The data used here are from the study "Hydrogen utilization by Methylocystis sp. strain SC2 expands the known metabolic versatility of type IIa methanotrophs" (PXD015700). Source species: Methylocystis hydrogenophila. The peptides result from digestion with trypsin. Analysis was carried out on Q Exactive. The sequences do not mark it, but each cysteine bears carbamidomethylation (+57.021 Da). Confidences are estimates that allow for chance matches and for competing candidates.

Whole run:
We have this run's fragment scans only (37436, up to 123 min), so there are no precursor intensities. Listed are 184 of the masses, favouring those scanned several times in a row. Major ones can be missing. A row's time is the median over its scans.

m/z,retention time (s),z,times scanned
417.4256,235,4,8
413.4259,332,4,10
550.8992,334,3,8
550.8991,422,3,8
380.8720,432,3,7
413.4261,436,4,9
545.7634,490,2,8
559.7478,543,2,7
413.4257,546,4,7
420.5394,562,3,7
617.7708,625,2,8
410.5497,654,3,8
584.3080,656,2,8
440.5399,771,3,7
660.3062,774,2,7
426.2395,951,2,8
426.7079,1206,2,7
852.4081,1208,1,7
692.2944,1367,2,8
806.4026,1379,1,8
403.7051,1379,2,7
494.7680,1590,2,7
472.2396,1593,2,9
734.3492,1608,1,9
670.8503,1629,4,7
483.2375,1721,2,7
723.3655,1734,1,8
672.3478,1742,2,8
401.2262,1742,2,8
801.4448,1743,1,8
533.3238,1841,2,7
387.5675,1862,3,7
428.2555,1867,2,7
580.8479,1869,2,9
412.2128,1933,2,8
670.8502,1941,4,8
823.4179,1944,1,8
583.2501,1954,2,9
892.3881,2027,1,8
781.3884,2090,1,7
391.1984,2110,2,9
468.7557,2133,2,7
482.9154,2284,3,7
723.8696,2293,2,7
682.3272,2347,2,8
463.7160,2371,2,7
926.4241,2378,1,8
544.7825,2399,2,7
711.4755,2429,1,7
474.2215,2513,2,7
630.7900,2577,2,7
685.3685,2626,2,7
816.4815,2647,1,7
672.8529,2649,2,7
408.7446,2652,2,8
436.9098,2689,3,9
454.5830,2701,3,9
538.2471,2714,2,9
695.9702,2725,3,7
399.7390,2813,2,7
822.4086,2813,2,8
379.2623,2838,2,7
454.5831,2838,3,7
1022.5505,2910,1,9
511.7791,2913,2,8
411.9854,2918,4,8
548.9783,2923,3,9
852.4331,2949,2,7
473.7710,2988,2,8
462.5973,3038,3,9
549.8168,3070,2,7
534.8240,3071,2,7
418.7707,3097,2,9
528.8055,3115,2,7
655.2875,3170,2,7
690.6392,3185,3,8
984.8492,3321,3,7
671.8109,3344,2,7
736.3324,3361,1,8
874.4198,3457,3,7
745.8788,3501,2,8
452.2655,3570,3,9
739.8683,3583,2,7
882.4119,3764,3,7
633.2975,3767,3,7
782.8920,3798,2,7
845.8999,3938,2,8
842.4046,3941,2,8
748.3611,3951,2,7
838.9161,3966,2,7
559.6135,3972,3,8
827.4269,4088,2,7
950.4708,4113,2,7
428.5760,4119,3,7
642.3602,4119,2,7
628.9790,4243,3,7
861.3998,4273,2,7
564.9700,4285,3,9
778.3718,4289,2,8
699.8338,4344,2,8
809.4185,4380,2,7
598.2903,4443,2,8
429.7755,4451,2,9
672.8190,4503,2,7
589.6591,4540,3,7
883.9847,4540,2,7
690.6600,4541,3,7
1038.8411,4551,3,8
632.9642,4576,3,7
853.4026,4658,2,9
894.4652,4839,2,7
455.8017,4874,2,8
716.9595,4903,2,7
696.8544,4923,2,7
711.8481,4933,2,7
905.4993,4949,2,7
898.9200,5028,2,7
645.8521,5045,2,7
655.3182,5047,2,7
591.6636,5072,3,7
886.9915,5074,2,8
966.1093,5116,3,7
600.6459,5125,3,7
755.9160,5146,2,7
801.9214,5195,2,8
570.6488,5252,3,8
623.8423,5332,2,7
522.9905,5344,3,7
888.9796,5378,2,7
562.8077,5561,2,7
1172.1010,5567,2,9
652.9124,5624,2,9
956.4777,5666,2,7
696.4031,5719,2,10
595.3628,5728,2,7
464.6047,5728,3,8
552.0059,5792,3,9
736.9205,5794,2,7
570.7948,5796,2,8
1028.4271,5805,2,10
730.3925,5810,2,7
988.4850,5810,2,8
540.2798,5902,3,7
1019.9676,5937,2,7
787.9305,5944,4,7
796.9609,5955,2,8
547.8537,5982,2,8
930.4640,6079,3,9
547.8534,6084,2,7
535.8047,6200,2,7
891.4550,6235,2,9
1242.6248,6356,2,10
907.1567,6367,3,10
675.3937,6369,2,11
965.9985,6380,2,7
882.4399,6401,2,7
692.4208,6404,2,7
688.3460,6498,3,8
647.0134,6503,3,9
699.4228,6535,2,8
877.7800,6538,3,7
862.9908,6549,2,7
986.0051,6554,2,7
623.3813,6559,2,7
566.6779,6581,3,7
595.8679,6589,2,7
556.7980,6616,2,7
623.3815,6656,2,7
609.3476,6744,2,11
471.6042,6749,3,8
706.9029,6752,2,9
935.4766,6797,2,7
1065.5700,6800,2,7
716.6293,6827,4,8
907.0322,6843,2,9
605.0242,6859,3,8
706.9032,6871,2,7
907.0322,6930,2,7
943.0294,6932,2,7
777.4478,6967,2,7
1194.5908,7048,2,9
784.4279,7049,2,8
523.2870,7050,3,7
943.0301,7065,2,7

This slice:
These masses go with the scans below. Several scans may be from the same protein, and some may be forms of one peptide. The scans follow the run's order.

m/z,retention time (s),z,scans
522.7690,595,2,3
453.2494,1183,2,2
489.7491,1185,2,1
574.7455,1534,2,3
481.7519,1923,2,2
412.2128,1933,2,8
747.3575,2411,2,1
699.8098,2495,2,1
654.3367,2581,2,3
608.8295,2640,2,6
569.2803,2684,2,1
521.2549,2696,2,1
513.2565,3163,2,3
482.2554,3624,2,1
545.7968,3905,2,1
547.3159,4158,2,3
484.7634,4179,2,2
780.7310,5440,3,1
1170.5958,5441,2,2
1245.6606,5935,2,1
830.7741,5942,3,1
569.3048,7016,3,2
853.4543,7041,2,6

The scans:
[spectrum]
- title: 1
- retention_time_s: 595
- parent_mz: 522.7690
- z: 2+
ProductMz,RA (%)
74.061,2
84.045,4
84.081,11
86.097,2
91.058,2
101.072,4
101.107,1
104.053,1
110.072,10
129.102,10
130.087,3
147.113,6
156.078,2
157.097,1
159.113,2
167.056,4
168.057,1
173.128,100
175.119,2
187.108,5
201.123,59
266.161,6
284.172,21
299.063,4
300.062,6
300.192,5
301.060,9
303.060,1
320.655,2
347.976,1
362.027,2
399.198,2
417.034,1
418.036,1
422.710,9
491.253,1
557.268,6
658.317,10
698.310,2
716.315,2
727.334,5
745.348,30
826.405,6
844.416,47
Annotated peaks: a2+ 173.128, b2+ 201.123, y8+ 844.416, y7+ 745.348, y2+ 284.172, imm K-NH3 84.081, y1-H2O+ 129.102, imm H 110.072, y6+ 658.317, y8++ 422.710, y1+ 147.113, y2-H2O+ 266.161, y8-H2O+ 826.405, y5+ 557.268, b3+ 300.192, y7-H2O+ 727.334, int. VS 187.108, y1-NH3+ 130.087, y3+ 399.198, y6-H2O++ 320.655, int. VS-CO 159.113, a1+ 74.061, imm K 101.107
Sequences that fit:
#1 TVVSTSADHK [high]
From: DUF4214 domain-containing protein (EHO51_00090, A0A3G8M069, Methylocystis rosea)

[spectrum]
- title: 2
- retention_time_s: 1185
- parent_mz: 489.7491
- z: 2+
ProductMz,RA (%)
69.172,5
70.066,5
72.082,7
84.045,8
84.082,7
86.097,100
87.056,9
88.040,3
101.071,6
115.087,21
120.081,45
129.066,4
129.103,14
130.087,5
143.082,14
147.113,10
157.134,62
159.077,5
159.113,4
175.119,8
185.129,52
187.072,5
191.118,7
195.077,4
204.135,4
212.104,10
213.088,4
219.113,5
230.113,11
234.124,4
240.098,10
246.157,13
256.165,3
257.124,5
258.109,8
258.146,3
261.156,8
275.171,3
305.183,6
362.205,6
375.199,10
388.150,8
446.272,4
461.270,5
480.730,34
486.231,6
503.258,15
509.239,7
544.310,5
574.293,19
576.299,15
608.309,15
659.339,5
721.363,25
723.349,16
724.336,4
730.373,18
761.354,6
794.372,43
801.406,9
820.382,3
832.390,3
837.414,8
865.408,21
Annotated peaks: imm L/I 86.097, a2+ 157.134, b2+ 185.129, y7+ 794.372, y8+ 865.408, y7-CH4SO+ 730.373, y5+ 608.309, y1-H2O+ 129.103, y1+ 147.113, imm N 87.056, y8-CH4SO+ 801.406, int. AAD 258.109, y2+ 261.156, imm K-NH3 84.082, y4+ 509.239, imm V 72.082, y3+ 362.205, y1-NH3+ 130.087, y6-CH4SO+ 659.339, int. AD 187.072, y5-CH4SO+ 544.310, int. AD-CO 159.077, b8+ 832.390, b3+ 256.165, imm D 88.040
Sequences that fit:
#1 LAADVM(+15.99)TNK [high]
From: DUF4214 domain-containing protein (EHO51_00090, A0A3G8M069, Methylocystis rosea)
Further peaks fit a co-eluting peptide: AANFDSVQK (2+, m/z 490.25): b2+ 143.082, b3+ 257.124, y2+ 275.171, y4+ 461.270, y5+ 576.299, y7+ 837.414

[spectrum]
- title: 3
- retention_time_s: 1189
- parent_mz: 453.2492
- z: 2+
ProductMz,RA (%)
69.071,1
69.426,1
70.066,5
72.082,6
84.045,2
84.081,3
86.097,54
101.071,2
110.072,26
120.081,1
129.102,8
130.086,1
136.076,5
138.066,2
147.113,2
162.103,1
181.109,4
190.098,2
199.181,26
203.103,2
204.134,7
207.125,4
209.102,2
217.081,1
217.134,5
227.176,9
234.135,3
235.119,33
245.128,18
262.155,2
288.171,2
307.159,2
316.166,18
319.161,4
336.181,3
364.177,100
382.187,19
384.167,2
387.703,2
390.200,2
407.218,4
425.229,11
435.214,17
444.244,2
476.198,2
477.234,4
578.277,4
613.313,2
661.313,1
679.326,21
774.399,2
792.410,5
Annotated peaks: imm L/I 86.097, a2+ 199.181, y7+ 679.326, b2+ 227.176, y1-H2O+ 129.102, y2+ 204.134, y8+ 792.410, y5+ 477.234, y6+ 578.277, y3+ 319.161, imm K-NH3 84.081, y8-H2O++ 387.703, y4+ 390.200, y1+ 147.113, y8-H2O+ 774.399, parent-H2O++ 444.244, y7-H2O+ 661.313, y1-NH3+ 130.086
Sequences that fit:
#1 ILTTSADGK [high]
From: DUF4214 domain-containing protein (EHO51_00090, A0A3G8M069, Methylocystis rosea)

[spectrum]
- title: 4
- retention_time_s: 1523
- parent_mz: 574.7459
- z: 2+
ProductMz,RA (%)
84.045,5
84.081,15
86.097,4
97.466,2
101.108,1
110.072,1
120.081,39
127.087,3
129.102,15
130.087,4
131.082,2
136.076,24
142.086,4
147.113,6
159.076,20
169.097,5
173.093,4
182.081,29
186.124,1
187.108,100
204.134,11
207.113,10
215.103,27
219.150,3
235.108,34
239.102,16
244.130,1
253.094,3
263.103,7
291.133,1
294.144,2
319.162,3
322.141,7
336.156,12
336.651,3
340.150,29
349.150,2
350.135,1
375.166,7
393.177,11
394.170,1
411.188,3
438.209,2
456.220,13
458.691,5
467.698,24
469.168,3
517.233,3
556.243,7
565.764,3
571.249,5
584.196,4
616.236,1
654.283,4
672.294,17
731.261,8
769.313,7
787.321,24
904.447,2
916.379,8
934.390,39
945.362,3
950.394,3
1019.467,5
Annotated peaks: none
Sequences that fit: unidentified

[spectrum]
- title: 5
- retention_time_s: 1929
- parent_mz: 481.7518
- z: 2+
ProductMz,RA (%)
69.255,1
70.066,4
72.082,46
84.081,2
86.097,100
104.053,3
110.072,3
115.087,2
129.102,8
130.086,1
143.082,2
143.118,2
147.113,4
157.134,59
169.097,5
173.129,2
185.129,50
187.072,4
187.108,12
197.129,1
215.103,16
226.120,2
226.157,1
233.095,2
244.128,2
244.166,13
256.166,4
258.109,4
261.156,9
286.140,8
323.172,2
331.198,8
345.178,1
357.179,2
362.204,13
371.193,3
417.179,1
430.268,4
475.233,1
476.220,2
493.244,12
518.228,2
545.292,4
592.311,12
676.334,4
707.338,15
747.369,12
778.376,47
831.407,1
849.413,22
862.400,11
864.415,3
Relative to scan 2, the neutral mass is about 15.99 Da lighter. Shared peaks include that scan's b2+, b3+, y1+, y2+ and y3+. Shifted by that mass: that scan's y4+ to 493.244, y5+ to 592.311, y7+ to 778.376, y8+ to 849.413.
Annotated peaks: imm L/I 86.097, a2+ 157.134, b2+ 185.129, y7+ 778.376, imm V 72.082, y8+ 849.413, y6+ 707.338, y3+ 362.204, y4+ 493.244, y5+ 592.311, y2+ 261.156, y1-H2O+ 129.102, int. AD 187.072, b3+ 256.166, y1+ 147.113, int. AAD 258.109, imm M 104.053, b4+ 371.193, int. MT 233.095, int. AADV 357.179, int. AA-CO 115.087, imm K-NH3 84.081, int. AA 143.082, y2-NH3+ 244.128, y4-NH3+ 476.220, y1-NH3+ 130.086, y8-H2O+ 831.407, y3-NH3+ 345.178, y4-H2O+ 475.233
Sequences that fit:
#1 LAADVMTNK [high]
From: DUF4214 domain-containing protein (EHO51_00090, A0A3G8M069, Methylocystis rosea)
Further peaks fit a co-eluting peptide: VDAMDVSPK (2+, m/z 481.24): b2+ 215.103, y2+ 244.166, b3+ 286.140, y3+ 331.198, b4+ 417.179, y4+ 430.268, y5+ 545.292, y6+ 676.334, y7+ 747.369, y8+ 862.400

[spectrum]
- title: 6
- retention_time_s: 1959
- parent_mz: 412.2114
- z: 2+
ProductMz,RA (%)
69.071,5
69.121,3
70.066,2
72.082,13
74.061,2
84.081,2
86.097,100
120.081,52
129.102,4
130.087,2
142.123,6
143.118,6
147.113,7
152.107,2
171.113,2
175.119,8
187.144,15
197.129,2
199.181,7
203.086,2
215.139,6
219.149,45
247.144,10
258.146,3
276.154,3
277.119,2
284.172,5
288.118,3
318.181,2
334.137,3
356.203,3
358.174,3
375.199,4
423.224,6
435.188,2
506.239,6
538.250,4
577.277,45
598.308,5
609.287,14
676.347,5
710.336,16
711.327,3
Annotated peaks: imm L/I 86.097, imm F 120.081, y6+ 710.336, a2+ 187.144, y5+ 609.287, y1+ 147.113, y3+ 423.224, b2+ 215.139, y1-H2O+ 129.102, y4+ 538.250, y2-H2O+ 258.146, int. TAD 288.118, y2+ 276.154, int. ADF 334.137, int. FE 277.119, int. TADF 435.188, y1-NH3+ 130.087, b2-H2O+ 197.129, imm K-NH3 84.081, imm T 74.061
Sequences that fit:
#1 ITADFEK [fairly high]
From: Hsp20/alpha crystallin family protein (EHO51_08960, A0A3G8M7R9, Methylocystis rosea)
Further peaks fit a co-eluting peptide: FVAMAER (2+, m/z 412.21): y1+ 175.119, b2+ 247.144, b3+ 318.181, y3+ 375.199, y4+ 506.239, y5+ 577.277, y6+ 676.347

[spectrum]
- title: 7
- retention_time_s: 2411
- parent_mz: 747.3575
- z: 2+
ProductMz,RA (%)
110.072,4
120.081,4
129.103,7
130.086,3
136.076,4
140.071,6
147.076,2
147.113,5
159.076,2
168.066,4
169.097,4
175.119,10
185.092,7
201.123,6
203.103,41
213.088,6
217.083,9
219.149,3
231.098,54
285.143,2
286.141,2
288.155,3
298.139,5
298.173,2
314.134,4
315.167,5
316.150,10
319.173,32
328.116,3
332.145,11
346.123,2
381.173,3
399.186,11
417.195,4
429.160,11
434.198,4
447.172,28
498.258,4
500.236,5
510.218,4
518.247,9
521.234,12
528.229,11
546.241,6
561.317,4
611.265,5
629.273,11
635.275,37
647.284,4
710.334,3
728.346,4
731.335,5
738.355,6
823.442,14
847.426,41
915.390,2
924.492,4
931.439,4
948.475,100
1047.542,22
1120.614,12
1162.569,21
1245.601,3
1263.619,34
Annotated peaks: y9+ 948.475, b2+ 231.098, a2+ 203.103, y8+ 847.426, y6+ 635.275, y12+ 1263.619, y3+ 319.173, b4+ 447.172, y10+ 1047.542, y11+ 1162.569, y5+ 521.234, b5-H2O+ 528.229, b4-H2O+ 429.160, b6-H2O+ 629.273, b3+ 332.145, int. TDV 316.150, y1+ 175.119, int. TD 217.083, a5+ 518.247, b2-H2O+ 213.088, b5+ 546.241, parent-H2O++ 738.355, int. VT 201.123, int. TDV-H2O 298.139, int. LNS 315.167, y7-NH3+ 731.335, b7-H2O+ 728.346, int. TDVT 417.195, b6+ 647.284, y4+ 434.198, b3-H2O+ 314.134, y12-H2O+ 1245.601, int. ETD-H2O 328.116, int. ETD 346.123
Sequences that fit:
#1 TETDVTVLNSDGSR [high]
From: DUF4214 domain-containing protein (EHO51_00090, A0A3G8M069, Methylocystis rosea)

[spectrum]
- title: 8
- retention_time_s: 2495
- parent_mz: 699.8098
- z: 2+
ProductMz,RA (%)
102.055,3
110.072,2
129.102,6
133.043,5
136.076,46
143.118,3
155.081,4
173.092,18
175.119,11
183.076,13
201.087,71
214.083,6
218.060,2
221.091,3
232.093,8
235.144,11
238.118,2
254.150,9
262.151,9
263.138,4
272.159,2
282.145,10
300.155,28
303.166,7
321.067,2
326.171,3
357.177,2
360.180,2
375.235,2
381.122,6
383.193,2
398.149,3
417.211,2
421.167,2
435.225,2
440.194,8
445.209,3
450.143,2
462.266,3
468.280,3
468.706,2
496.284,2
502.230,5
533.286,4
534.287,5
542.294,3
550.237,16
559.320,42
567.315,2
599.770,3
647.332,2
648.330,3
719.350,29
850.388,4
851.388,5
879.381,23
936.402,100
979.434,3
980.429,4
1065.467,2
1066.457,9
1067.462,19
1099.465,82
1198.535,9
Annotated peaks: y8+ 936.402, y9+ 1099.465, b2+ 201.087, imm Y 136.076, y5+ 559.320, y6+ 719.350, b3+ 300.155, y7+ 879.381, a2+ 173.092, y9++ 550.237, b2-H2O+ 183.076, int. VY-CO 235.144, y1+ 175.119, b3-H2O+ 282.145, y10+ 1198.535, y2+ 262.151, y7++ 440.194, int. YGC 381.122, imm C(cam) 133.043, b5-H2O+ 502.230, int. VY 263.138, b4-H2O+ 445.209, a1+ 102.055, y4+ 462.266, int. YG 221.091, y10++ 599.770, y5-NH3+ 542.294, y3+ 375.235, int. GC 218.060, a3+ 272.159, y8++ 468.706, y6++ 360.180, int. CC 321.067
Sequences that fit:
#1 EAVYGCCPSLSR [high]
From: Integration host factor subunit alpha (F7D13_06130, A0ABX6EN82, Methylocystis rosea)

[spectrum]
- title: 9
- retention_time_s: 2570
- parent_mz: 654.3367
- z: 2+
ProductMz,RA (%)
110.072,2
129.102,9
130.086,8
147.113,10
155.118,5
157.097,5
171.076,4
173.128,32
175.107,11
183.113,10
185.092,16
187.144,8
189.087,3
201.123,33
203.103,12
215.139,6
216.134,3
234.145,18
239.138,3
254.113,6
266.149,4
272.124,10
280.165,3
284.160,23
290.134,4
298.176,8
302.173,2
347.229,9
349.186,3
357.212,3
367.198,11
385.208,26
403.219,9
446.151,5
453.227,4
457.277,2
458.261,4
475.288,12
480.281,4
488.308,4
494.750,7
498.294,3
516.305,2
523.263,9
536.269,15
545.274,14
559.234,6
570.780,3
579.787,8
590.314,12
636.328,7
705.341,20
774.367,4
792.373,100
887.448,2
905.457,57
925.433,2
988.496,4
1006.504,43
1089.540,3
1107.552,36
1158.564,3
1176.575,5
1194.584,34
Annotated peaks: y7+ 792.373, y8+ 905.457, y9+ 1006.504, y10+ 1107.552, y11+ 1194.584, b2+ 201.123, a2+ 173.128, b4-H2O+ 385.208, b3-H2O+ 284.160, y6+ 705.341, y2+ 234.145, int. TT-H2O 185.092, y10-H2O++ 545.274, y5+ 590.314, int. TT 203.103, y4+ 475.288, int. TT-CO 175.107, int. STT-H2O 272.124, b2-H2O+ 183.113, y1+ 147.113, y1-H2O+ 129.102, b4+ 403.219, y3+ 347.229, int. TL-CO 187.144, y1-NH3+ 130.086, y9-H2O++ 494.750, int. TL 215.139, int. SDDQ 446.151, y11-H2O+ 1176.575, int. ST-H2O 171.076, y9-H2O+ 988.496, int. STT 290.134, a5+ 488.308, y7-H2O+ 774.367, y4-NH3+ 458.261, b5-H2O+ 498.294, int. ST 189.087, y2-H2O+ 216.134, y10-H2O+ 1089.540, y4-H2O+ 457.277, b3+ 302.173, y8-H2O+ 887.448, b5+ 516.305
Sequences that fit:
#1 ISTTLSDDQLSK [high]
From: DUF4214 domain-containing protein (EHO51_00090, A0A3G8M069, Methylocystis rosea)

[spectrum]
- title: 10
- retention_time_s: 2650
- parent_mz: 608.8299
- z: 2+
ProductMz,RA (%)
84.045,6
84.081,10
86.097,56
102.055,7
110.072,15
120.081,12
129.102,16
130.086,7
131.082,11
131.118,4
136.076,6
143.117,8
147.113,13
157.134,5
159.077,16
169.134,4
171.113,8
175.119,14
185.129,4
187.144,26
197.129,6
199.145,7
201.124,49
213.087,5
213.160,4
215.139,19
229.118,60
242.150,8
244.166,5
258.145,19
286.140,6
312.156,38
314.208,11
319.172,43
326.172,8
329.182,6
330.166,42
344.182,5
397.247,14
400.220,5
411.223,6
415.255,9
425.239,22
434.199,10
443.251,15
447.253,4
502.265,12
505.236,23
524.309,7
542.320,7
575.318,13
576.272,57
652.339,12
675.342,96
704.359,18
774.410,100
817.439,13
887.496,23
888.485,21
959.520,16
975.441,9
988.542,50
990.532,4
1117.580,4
Annotated peaks: y8+ 774.410, y7+ 675.342, b2+ 229.118, y6+ 576.272, imm L/I 86.097, y10+ 988.542, a2+ 201.124, y3+ 319.172, b3+ 330.166, b3-H2O+ 312.156, int. TI-CO 187.144, y9+ 887.496, y5+ 505.236, b4-H2O+ 425.239, int. TI 215.139, b4+ 443.251, y1+ 175.119, int. TIV 314.208, y4+ 434.199, a4+ 415.255, int. VAA 242.150, int. VA 171.113, int. ETI-H2O 326.172, int. VA-CO 143.117, imm E 102.055, b5+ 542.320, int. VV 199.145, b5-H2O+ 524.309, int. TI-H2O 197.129, imm E-H2O 84.045, int. ETI 344.182, y11+ 1117.580, int. IV 213.160
Sequences that fit:
#1 VETIVVAADGSR [high]
From: DUF4214 domain-containing protein (EHO51_00090, A0A3G8M069, Methylocystis rosea)

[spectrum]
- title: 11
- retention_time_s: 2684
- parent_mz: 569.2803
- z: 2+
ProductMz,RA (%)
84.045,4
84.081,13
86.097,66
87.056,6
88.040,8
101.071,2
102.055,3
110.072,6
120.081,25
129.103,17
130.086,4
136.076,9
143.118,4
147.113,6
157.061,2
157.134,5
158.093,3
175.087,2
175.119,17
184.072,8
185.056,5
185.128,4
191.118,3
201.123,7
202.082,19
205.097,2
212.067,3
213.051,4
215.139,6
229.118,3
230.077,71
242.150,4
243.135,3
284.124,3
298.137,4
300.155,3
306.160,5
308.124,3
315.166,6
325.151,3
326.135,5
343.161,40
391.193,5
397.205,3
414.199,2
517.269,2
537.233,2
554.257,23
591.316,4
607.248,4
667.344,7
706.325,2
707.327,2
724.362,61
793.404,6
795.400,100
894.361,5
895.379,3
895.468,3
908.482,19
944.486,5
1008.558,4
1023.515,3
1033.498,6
Annotated peaks: none
Sequences that fit: unknown

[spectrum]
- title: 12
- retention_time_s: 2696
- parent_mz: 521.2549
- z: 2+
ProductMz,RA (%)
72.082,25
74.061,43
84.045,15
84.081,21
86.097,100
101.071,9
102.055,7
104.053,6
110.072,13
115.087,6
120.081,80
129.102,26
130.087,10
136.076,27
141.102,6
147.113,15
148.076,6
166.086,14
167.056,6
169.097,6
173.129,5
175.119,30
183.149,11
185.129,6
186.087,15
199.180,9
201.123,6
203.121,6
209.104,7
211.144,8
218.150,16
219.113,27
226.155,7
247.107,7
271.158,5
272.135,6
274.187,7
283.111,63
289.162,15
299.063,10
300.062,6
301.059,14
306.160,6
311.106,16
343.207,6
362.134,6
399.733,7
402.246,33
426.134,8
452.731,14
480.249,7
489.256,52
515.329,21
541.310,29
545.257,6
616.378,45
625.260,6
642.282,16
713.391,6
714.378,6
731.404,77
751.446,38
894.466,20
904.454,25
Annotated peaks: imm L/I 86.097, y6+ 731.404, a2+ 283.111, parent-CH4SO++ 489.256, y5+ 616.378, imm T 74.061, y3+ 402.246, y1+ 175.119, imm Y 136.076, y4+ 515.329, y7+ 894.466, b2+ 311.106, y2+ 289.162, b3+ 426.134, b2-CH4SO+ 247.107, y6-NH3+ 714.378, y2-NH3+ 272.135, b3-CH4SO+ 362.134, y6-H2O+ 713.391, imm M 104.053
Sequences that fit:
#1 M(+15.99)YDTLLNR [high]
From: DUF4214 domain-containing protein (EHO51_00090, A0A3G8M069, Methylocystis rosea)

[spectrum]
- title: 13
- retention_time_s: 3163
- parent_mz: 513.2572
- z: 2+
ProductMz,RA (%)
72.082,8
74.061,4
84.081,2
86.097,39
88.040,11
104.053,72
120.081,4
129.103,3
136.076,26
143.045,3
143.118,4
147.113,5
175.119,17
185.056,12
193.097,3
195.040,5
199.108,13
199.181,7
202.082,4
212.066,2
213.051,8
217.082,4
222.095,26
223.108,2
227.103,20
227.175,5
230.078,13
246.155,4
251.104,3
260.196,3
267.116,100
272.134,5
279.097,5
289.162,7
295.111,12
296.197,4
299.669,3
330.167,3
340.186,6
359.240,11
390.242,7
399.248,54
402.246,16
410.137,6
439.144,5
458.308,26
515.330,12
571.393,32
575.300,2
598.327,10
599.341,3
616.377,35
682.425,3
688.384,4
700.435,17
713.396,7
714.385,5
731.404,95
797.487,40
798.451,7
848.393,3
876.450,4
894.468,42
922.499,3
Relative to scan 12, this peptide measures about 16.00 Da lighter. Recurring here: that scan's y1+, y2+, y3+, y4+, y5+, y6+ and y7+. Shifted by that mass: scan 12's b2+ to 295.111, b3+ to 410.137.
Annotated peaks: a2+ 267.116, y6+ 731.404, imm M 104.053, y7+ 894.468, imm L/I 86.097, y5+ 616.377, imm Y 136.076, y1+ 175.119, y3+ 402.246, y4+ 515.330, b2+ 295.111, imm D 88.040, int. LL-CO 199.181, y2+ 289.162, y6-H2O+ 713.396, b3+ 410.137, int. YD 279.097, int. LL 227.175, y2-NH3+ 272.134, int. DT 217.082, imm T 74.061, y7-H2O+ 876.450, int. DTL 330.167, int. YD-CO 251.104
Sequences that fit:
#1 MYDTLLNR [high]
From: DUF4214 domain-containing protein (EHO51_00090, A0A3G8M069, Methylocystis rosea)
Further peaks fit a co-eluting peptide: DNPELVLAR (2+, m/z 513.78): b2+ 230.078, y2+ 246.155, y3+ 359.240, y4+ 458.308, y5+ 571.393, y6+ 700.435, y7+ 797.487

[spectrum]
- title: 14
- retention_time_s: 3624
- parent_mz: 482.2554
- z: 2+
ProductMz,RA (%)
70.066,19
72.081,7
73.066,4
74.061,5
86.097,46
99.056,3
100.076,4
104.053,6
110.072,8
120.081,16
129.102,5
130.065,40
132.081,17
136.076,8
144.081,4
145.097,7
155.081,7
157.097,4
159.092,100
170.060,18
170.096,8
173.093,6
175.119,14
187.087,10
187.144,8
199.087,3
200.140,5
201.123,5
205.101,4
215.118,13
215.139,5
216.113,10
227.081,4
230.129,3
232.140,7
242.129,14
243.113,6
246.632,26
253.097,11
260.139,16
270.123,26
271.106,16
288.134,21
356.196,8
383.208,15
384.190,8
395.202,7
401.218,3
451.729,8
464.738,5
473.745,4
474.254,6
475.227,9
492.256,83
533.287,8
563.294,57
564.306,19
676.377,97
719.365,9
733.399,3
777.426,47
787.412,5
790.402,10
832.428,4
Annotated peaks: imm W 159.092, y6+ 676.377, y4+ 492.256, y5+ 563.294, y7+ 777.426, imm L/I 86.097, y4++ 246.632, b2-H2O+ 270.123, b2+ 288.134, imm P 70.066, a2+ 260.139, b3-H2O+ 383.208, y1+ 175.119, y4-NH3+ 475.227, int. TL-CO 187.144, imm Y 136.076, y2+ 232.140, y3+ 395.202, int. TL 215.139, imm T 74.061, parent-NH3++ 473.745, b3+ 401.218
Sequences that fit:
#1 WTLAPYGR [high]
From: Tetratricopeptide repeat protein (F7D13_15945, A0ABX6ENG9, Methylocystis rosea)

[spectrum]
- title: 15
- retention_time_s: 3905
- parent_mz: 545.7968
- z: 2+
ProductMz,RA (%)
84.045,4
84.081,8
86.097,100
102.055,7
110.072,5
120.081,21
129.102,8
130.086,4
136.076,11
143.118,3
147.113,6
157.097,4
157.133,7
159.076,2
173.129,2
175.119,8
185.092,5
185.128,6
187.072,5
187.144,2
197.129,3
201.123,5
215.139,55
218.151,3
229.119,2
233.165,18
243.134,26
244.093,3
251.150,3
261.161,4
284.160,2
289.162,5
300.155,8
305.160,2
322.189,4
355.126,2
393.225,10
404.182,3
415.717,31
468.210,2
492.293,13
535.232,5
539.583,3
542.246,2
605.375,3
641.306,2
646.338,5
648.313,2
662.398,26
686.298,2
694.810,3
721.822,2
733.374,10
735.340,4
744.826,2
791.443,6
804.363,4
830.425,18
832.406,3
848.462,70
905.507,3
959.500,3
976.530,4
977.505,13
Annotated peaks: imm L/I 86.097, y8+ 848.462, a2+ 215.139, b2+ 243.134, y6+ 662.398, imm F 120.081, y9+ 977.505, y4+ 492.293, y3+ 393.225, y1+ 175.119, b3+ 300.155, imm E 102.055, y7+ 791.443, int. EG 187.072, imm E-H2O 84.045, y2+ 322.189, y5+ 605.375, y9-H2O+ 959.500, int. GEG 244.093, b5-H2O+ 468.210, y2-NH3+ 305.160, int. EG-CO 159.076
Sequences that fit:
#1 LEGEGLVAFR [fairly high]
#2 IEGEGLVAFR [very low]
From: Phosphoribosylformylglycinamidine synthase subunit PurQ (purQ, A0ABX6EFZ0, Methylocystis rosea)

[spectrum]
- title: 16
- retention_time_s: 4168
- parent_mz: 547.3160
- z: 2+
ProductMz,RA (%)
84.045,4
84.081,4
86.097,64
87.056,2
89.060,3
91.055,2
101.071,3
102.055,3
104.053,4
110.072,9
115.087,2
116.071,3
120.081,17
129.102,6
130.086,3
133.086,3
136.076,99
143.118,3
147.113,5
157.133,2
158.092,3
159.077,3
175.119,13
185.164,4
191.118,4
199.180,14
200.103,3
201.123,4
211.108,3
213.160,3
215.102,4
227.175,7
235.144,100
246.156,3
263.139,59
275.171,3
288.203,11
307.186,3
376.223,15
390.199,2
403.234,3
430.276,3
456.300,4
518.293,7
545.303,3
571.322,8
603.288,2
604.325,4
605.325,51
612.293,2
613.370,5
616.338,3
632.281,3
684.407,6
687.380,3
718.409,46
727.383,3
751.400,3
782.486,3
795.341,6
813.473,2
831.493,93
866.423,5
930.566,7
Annotated peaks: a2+ 235.144, imm Y 136.076, y7+ 831.493, imm L/I 86.097, b2+ 263.139, y5+ 605.325, y6+ 718.409, b3+ 376.223, int. LL-CO 199.180, y1+ 175.119, y2+ 288.203, y4+ 518.293, int. LL 227.175, y8+ 930.566, int. VL-CO 185.164, imm E-H2O 84.045, int. LS 201.123, int. VL 213.160, imm E 102.055, y1-NH3+ 158.092
Sequences that fit:
#1 YVLLSTELR [high]
From: Tetratricopeptide repeat protein (F7D13_15945, A0ABX6ENG9, Methylocystis rosea)

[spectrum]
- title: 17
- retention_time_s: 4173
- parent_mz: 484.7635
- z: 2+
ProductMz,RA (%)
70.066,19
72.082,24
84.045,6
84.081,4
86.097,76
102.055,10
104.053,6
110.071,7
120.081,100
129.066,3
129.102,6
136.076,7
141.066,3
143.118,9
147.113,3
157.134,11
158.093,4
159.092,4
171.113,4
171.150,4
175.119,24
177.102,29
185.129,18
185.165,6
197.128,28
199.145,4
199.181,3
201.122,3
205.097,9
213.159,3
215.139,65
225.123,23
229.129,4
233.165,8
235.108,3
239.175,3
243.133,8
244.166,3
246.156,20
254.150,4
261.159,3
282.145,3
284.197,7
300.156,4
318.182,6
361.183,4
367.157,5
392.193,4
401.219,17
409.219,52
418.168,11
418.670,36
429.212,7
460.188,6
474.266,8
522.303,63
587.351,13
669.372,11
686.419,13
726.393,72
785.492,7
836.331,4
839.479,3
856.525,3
Annotated peaks: imm F 120.081, imm L/I 86.097, y6+ 726.393, a2+ 215.139, y4+ 522.303, y3+ 409.219, int. GF-CO 177.102, y1+ 175.119, b2-H2O+ 225.123, y2+ 246.156, y5+ 669.372, a1+ 102.055, int. GF 205.097, int. LG-CO 143.118, int. FL-CO 233.165, b2+ 243.133, b4-H2O+ 429.212, imm Y 136.076, imm E-H2O 84.045, int. LGF 318.182, y3-NH3+ 392.193, y2-NH3+ 229.129, y1-NH3+ 158.093, int. LG 171.113, b3+ 300.156, b3-H2O+ 282.145, y7+ 839.479, int. YA 235.108, int. FL 261.159
Sequences that fit:
#1 ELGFLYAR [high]
From: Tetratricopeptide repeat protein (F7D13_15945, A0ABX6ENG9, Methylocystis rosea)

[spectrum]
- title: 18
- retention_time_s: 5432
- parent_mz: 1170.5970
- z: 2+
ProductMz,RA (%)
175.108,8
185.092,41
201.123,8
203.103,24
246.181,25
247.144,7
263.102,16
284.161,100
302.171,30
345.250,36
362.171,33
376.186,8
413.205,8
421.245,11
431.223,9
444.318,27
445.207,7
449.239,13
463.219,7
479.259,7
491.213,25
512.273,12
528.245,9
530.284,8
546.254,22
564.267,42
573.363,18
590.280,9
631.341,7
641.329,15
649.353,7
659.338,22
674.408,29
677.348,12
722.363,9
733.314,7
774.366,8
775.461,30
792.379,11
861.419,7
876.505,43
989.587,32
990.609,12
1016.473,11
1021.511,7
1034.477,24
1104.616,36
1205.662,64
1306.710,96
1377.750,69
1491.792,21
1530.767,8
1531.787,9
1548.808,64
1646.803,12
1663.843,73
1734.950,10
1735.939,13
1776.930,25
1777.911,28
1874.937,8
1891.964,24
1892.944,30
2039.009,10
Annotated peaks: b3-H2O+ 284.161, y12+ 1306.710, y16+ 1663.843, y13+ 1377.750, y15+ 1548.808, y11+ 1205.662, y8+ 876.505, b5+ 564.267, b2-H2O+ 185.092, y3+ 345.250, y10+ 1104.616, int. VFD 362.171, y9+ 989.587, y7+ 775.461, b3+ 302.171, y6+ 674.408, y4+ 444.318, y2+ 246.181, y17+ 1776.930, int. FDLD 491.213, b2+ 203.103, y18+ 1891.964, b10+ 1034.477, b5-H2O+ 546.254, b6-H2O+ 659.338, y14+ 1491.792, y5+ 573.363, int. FD 263.102, b4+ 449.239, b6+ 677.348, y16-NH3+ 1646.803, b10-H2O+ 1016.473, a4+ 421.245, b7+ 792.379, y19+ 2039.009, y15-NH3+ 1531.787, int. TV 201.123, a2+ 175.108, y18-NH3+ 1874.937, int. FDL 376.186, b7-H2O+ 774.366, int. VF 247.144, a6+ 649.353, int. TVFD 463.219
Sequences that fit:
#1 TTVFDLDGNATTDLTTTEVVVK [high]
From: DUF4214 domain-containing protein (EHO51_00090, A0A3G8M069, Methylocystis rosea)

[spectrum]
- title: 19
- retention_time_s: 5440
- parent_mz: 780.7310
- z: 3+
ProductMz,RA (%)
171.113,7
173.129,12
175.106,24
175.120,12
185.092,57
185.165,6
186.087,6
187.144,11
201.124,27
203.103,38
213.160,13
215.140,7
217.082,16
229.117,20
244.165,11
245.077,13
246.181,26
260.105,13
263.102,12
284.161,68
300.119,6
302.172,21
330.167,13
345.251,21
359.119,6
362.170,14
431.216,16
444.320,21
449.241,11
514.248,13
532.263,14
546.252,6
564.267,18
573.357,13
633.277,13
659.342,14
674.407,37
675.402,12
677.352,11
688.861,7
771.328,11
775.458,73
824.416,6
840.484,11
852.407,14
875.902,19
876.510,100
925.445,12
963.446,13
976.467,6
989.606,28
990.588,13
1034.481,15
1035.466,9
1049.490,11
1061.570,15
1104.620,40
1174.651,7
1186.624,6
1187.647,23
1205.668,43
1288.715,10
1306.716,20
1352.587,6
The same neutral mass as scan 18, in a different charge state and at about the same time. Recurring here: scan 18's y4+, y5+, y6+, y7+, y8+, y10+, y11+ and y12+.
Annotated peaks: y8+ 876.510, y7+ 775.458, b3-H2O+ 284.161, b2-H2O+ 185.092, y11+ 1205.668, y10+ 1104.620, b2+ 203.103, y6+ 674.407, int. TV 201.124, y2+ 246.181, a2+ 175.106, y11-H2O+ 1187.647, b3+ 302.172, y3+ 345.251, y4+ 444.320, y12+ 1306.716, int. DL 229.117, b5+ 564.267, int. TD 217.082, int. TTDL 431.216, b10+ 1034.481, b6-H2O+ 659.342, int. VFD 362.170, b9+ 963.446, y5+ 573.357, int. TDL 330.167, int. FD 263.102, y3++ 173.129, b6+ 677.352, int. LT-CO 187.144, b4+ 449.241, y12-H2O+ 1288.715, int. LT 215.140, int. NA 186.087, b5-H2O+ 546.252
Sequences that fit:
#1 TTVFDLDGNATTDLTTTEVVVK [high]
From: DUF4214 domain-containing protein (EHO51_00090, A0A3G8M069, Methylocystis rosea)

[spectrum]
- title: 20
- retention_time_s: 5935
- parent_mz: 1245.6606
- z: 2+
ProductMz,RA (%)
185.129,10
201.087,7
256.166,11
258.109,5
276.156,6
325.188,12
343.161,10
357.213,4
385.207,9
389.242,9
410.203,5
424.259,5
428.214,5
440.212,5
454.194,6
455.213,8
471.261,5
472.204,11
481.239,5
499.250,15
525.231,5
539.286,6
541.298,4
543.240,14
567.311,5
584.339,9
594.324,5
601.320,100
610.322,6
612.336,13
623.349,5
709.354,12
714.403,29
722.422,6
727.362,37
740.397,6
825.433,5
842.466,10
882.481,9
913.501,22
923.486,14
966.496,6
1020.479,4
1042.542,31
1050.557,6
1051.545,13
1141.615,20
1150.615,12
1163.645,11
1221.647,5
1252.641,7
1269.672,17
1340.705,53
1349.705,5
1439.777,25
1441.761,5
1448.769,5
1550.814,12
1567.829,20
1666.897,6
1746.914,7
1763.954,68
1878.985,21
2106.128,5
Annotated peaks: y5+ 601.320, y16+ 1763.954, y12+ 1340.705, b8+ 727.362, y9+ 1042.542, y6+ 714.403, y13+ 1439.777, y8+ 913.501, y17+ 1878.985, y14+ 1567.829, y10+ 1141.615, y11+ 1269.672, b6+ 499.250, b10+ 923.486, b11+ 1051.545, b7+ 612.336, b12+ 1150.615, b8-H2O+ 709.354, y14-NH3+ 1550.814, int. PVQ 325.188, b3+ 256.166, y7+ 842.466, b2+ 185.129, int. GGLD 343.161, b4+ 385.207, a7+ 584.339, y16++ 882.481, y3+ 389.242, int. PDIE 455.213, int. AE 201.087, y11-NH3+ 1252.641, y16-NH3+ 1746.914, y2+ 276.156, y15+ 1666.897, int. AEG 258.109, int. PVQV 424.259, b14+ 1349.705, y7-NH3+ 825.433, b7-H2O+ 594.324, int. AQVE 428.214, b6-H2O+ 481.239, int. PVQVAQ 623.349, b13+ 1221.647, int. DPVQ 440.212, y20+ 2106.128, b15+ 1448.769, a4+ 357.213
Sequences that fit:
#1 ALAEGGLDPVQVAQVEAQLPDIEK [high]
From: Tetratricopeptide repeat protein (F7D13_15945, A0ABX6ENG9, Methylocystis rosea)

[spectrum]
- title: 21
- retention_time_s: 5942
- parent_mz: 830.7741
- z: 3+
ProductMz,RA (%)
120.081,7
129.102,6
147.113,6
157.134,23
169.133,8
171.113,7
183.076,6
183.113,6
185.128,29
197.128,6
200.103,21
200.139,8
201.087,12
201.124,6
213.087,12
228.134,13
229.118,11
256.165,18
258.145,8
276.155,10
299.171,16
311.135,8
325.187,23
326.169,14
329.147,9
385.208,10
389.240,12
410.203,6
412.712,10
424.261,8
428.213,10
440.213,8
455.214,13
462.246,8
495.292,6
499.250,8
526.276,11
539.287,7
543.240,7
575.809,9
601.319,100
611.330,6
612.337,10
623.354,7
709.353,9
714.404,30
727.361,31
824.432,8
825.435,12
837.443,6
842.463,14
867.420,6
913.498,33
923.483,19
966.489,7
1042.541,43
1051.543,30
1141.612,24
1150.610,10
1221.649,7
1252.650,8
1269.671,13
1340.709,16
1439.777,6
Same neutral mass as scan 20, at another charge and at about the same time. Recurring here: that scan's y6+, y7+, y8+, y9+, y10+, y11+, y12+ and y13+.
Annotated peaks: y5+ 601.319, y9+ 1042.541, y8+ 913.498, b8+ 727.361, y6+ 714.404, b11+ 1051.543, b2+ 185.128, y10+ 1141.612, int. PVQ 325.187, a2+ 157.134, int. AQ 200.103, b10+ 923.483, b3+ 256.165, int. QVA 299.171, y12+ 1340.709, y7+ 842.463, int. LDP 326.169, y11+ 1269.671, int. PDIE 455.214, int. VQ 228.134, y7-NH3+ 825.435, int. DP 213.087, y3+ 389.240, int. AE 201.087, int. LD 229.118, b7+ 612.337, y2+ 276.155, b4+ 385.208, b12+ 1150.610, int. AQVE 428.213, b8-H2O+ 709.353, int. EAQ 329.147, y11-NH3+ 1252.650, int. DPVQ 440.213, int. PV-CO 169.133, int. EAQ-H2O 311.135, b6+ 499.250, y2-H2O+ 258.145, int. VQ-CO 200.139, int. PVQVAQ 623.354, int. GL 171.113, b13+ 1221.649, int. PV 197.128, y1+ 147.113, int. PVQVA 495.292, int. AE-H2O 183.076, y13+ 1439.777, y1-H2O+ 129.102, int. LD-CO 201.124
Sequences that fit:
#1 ALAEGGLDPVQVAQVEAQLPDIEK [high]
From: Tetratricopeptide repeat protein (F7D13_15945, A0ABX6ENG9, Methylocystis rosea)

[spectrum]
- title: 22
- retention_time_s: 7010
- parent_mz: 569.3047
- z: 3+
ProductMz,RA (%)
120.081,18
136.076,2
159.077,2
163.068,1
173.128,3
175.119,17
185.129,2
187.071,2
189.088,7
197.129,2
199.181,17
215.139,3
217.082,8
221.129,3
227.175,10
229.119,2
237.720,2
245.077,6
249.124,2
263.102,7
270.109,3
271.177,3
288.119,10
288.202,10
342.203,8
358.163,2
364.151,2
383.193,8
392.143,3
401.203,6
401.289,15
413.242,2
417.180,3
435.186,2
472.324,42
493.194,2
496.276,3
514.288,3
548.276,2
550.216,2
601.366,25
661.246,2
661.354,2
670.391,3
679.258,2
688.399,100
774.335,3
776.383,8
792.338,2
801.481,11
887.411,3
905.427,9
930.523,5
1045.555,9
Annotated peaks: y6+ 688.399, y4+ 472.324, y5+ 601.366, imm F 120.081, y1+ 175.119, a2+ 199.181, y3+ 401.289, y7+ 801.481, y2+ 288.202, int. DAT 288.119, b2+ 227.175, y9+ 1045.555, b8+ 905.427, b7+ 776.383, int. SE 217.082, b3+ 342.203, int. SE-CO 189.088, int. FD 263.102, int. LDAT 401.203, int. DE 245.077, y8+ 930.523, int. TF-CO 221.129, b5+ 514.288, b5-H2O+ 496.276, b8-H2O+ 887.411, y6-H2O+ 670.391, int. DAT-H2O 270.109, int. FDE 392.143, y2-NH3+ 271.177, int. AL 185.129, int. DA-CO 159.077, int. TFD 364.151, int. TFDE 493.194, b6+ 661.354, int. DEI 358.163, int. DA 187.071, b4+ 413.242, int. LD 229.119, int. DATF 435.186, int. TF 249.124
Sequences that fit:
#1 ILDATFDEISEALLR [high]
From: Integration host factor subunit alpha (F7D13_06130, A0ABX6EN82, Methylocystis rosea)

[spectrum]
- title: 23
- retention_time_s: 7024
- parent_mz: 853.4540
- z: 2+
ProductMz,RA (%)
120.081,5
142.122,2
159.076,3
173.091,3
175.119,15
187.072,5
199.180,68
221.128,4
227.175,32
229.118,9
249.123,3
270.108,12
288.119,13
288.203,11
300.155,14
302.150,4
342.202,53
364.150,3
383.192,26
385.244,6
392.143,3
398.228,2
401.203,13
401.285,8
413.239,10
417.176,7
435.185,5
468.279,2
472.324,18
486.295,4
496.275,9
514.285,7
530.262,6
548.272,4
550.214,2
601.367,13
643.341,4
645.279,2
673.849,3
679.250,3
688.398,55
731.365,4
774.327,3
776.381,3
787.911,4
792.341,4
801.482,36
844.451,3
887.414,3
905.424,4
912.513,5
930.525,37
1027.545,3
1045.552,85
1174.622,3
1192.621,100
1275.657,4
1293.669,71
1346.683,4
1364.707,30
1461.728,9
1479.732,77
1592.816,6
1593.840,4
Same neutral mass as scan 22, in a different charge state and at about the same time. The peaks in common include that scan's y2+, y3+, y4+, y5+, y6+, y7+, y8+ and y9+.
Annotated peaks: y10+ 1192.621, y9+ 1045.552, y13+ 1479.732, y11+ 1293.669, a2+ 199.180, y6+ 688.398, b3+ 342.202, y8+ 930.525, y7+ 801.482, b2+ 227.175, y12+ 1364.707, y4+ 472.324, y1+ 175.119, int. LDA 300.155, int. LDAT 401.203, int. DAT 288.119, y5+ 601.367, int. DAT-H2O 270.108, y2+ 288.203, b4+ 413.239, int. LD 229.118, b5-H2O+ 496.275, y13-H2O+ 1461.728, y3+ 401.285, b5+ 514.285, y14+ 1592.816, a4+ 385.244, y8-H2O+ 912.513, int. DA 187.072, int. DATF 435.185, imm F 120.081, b6-H2O+ 643.341, y11-H2O+ 1275.657, b8+ 905.424, y13-H2O++ 731.365, y14-H2O++ 787.911, a5+ 486.295, y12-H2O+ 1346.683, int. TF-CO 221.128, b8-H2O+ 887.414, int. TF 249.123, y9-H2O+ 1027.545, parent-H2O++ 844.451, int. FDE 392.143, int. DA-CO 159.076, int. TFD 364.150, y12-H2O++ 673.849, int. AT 173.091, b7+ 776.381
Sequences that fit:
#1 ILDATFDEISEALLR [high]
From: Integration host factor subunit alpha (F7D13_06130, A0ABX6EN82, Methylocystis rosea)

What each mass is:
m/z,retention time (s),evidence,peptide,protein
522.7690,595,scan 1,TVVSTSADHK,DUF4214 domain-containing protein (A0A3G8M069)
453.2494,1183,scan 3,ILTTSADGK,DUF4214 domain-containing protein (A0A3G8M069)
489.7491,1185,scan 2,LAADVM(+15.99)TNK,DUF4214 domain-containing protein (A0A3G8M069)
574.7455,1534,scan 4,unassigned,-
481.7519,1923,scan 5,LAADVMTNK,DUF4214 domain-containing protein (A0A3G8M069)
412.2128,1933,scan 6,ITADFEK,Hsp20/alpha crystallin family protein (A0A3G8M7R9)
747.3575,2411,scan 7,TETDVTVLNSDGSR,DUF4214 domain-containing protein (A0A3G8M069)
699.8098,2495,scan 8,EAVYGCCPSLSR,Integration host factor subunit alpha (A0ABX6EN82)
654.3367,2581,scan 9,ISTTLSDDQLSK,DUF4214 domain-containing protein (A0A3G8M069)
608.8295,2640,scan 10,VETIVVAADGSR,DUF4214 domain-containing protein (A0A3G8M069)
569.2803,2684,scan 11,unassigned,-
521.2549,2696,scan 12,M(+15.99)YDTLLNR,DUF4214 domain-containing protein (A0A3G8M069)
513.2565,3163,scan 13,MYDTLLNR,DUF4214 domain-containing protein (A0A3G8M069)
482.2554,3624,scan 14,WTLAPYGR,Tetratricopeptide repeat protein (A0ABX6ENG9)
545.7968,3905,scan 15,LEGEGLVAFR,purQ
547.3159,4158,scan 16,YVLLSTELR,Tetratricopeptide repeat protein (A0ABX6ENG9)
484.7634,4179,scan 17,ELGFLYAR,Tetratricopeptide repeat protein (A0ABX6ENG9)
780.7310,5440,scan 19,TTVFDLDGNATTDLTTTEVVVK,DUF4214 domain-containing protein (A0A3G8M069)
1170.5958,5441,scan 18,TTVFDLDGNATTDLTTTEVVVK,DUF4214 domain-containing protein (A0A3G8M069)
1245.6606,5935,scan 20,ALAEGGLDPVQVAQVEAQLPDIEK,Tetratricopeptide repeat protein (A0ABX6ENG9)
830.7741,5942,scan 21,ALAEGGLDPVQVAQVEAQLPDIEK,Tetratricopeptide repeat protein (A0ABX6ENG9)
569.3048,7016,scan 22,ILDATFDEISEALLR,Integration host factor subunit alpha (A0ABX6EN82)
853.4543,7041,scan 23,ILDATFDEISEALLR,Integration host factor subunit alpha (A0ABX6EN82)

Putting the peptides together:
- Scans 1, 2, 3, 5, 7, 9, 10, 12, 13, 18 and 19: 8 peptides of DUF4214 domain-containing protein (EHO51_00090, A0A3G8M069, Methylocystis rosea). These scans cover residues 612-620, 693-704, 789-810, 1055-1064, 1523-1536, 1721-1732, 2030-2037 and 2065-2073 of its 2553 residues.
- Scans 8, 22 and 23: 2 peptides of Integration host factor subunit alpha (F7D13_06130, A0ABX6EN82, Methylocystis rosea). These scans cover residues 18-29 and 35-49 of its 110 residues.
- Scans 14, 16, 17, 20 and 21: 4 peptides of Tetratricopeptide repeat protein (F7D13_15945, A0ABX6ENG9, Methylocystis rosea). These scans cover residues 54-62, 87-94, 108-131 and 374-381 of its 452 residues.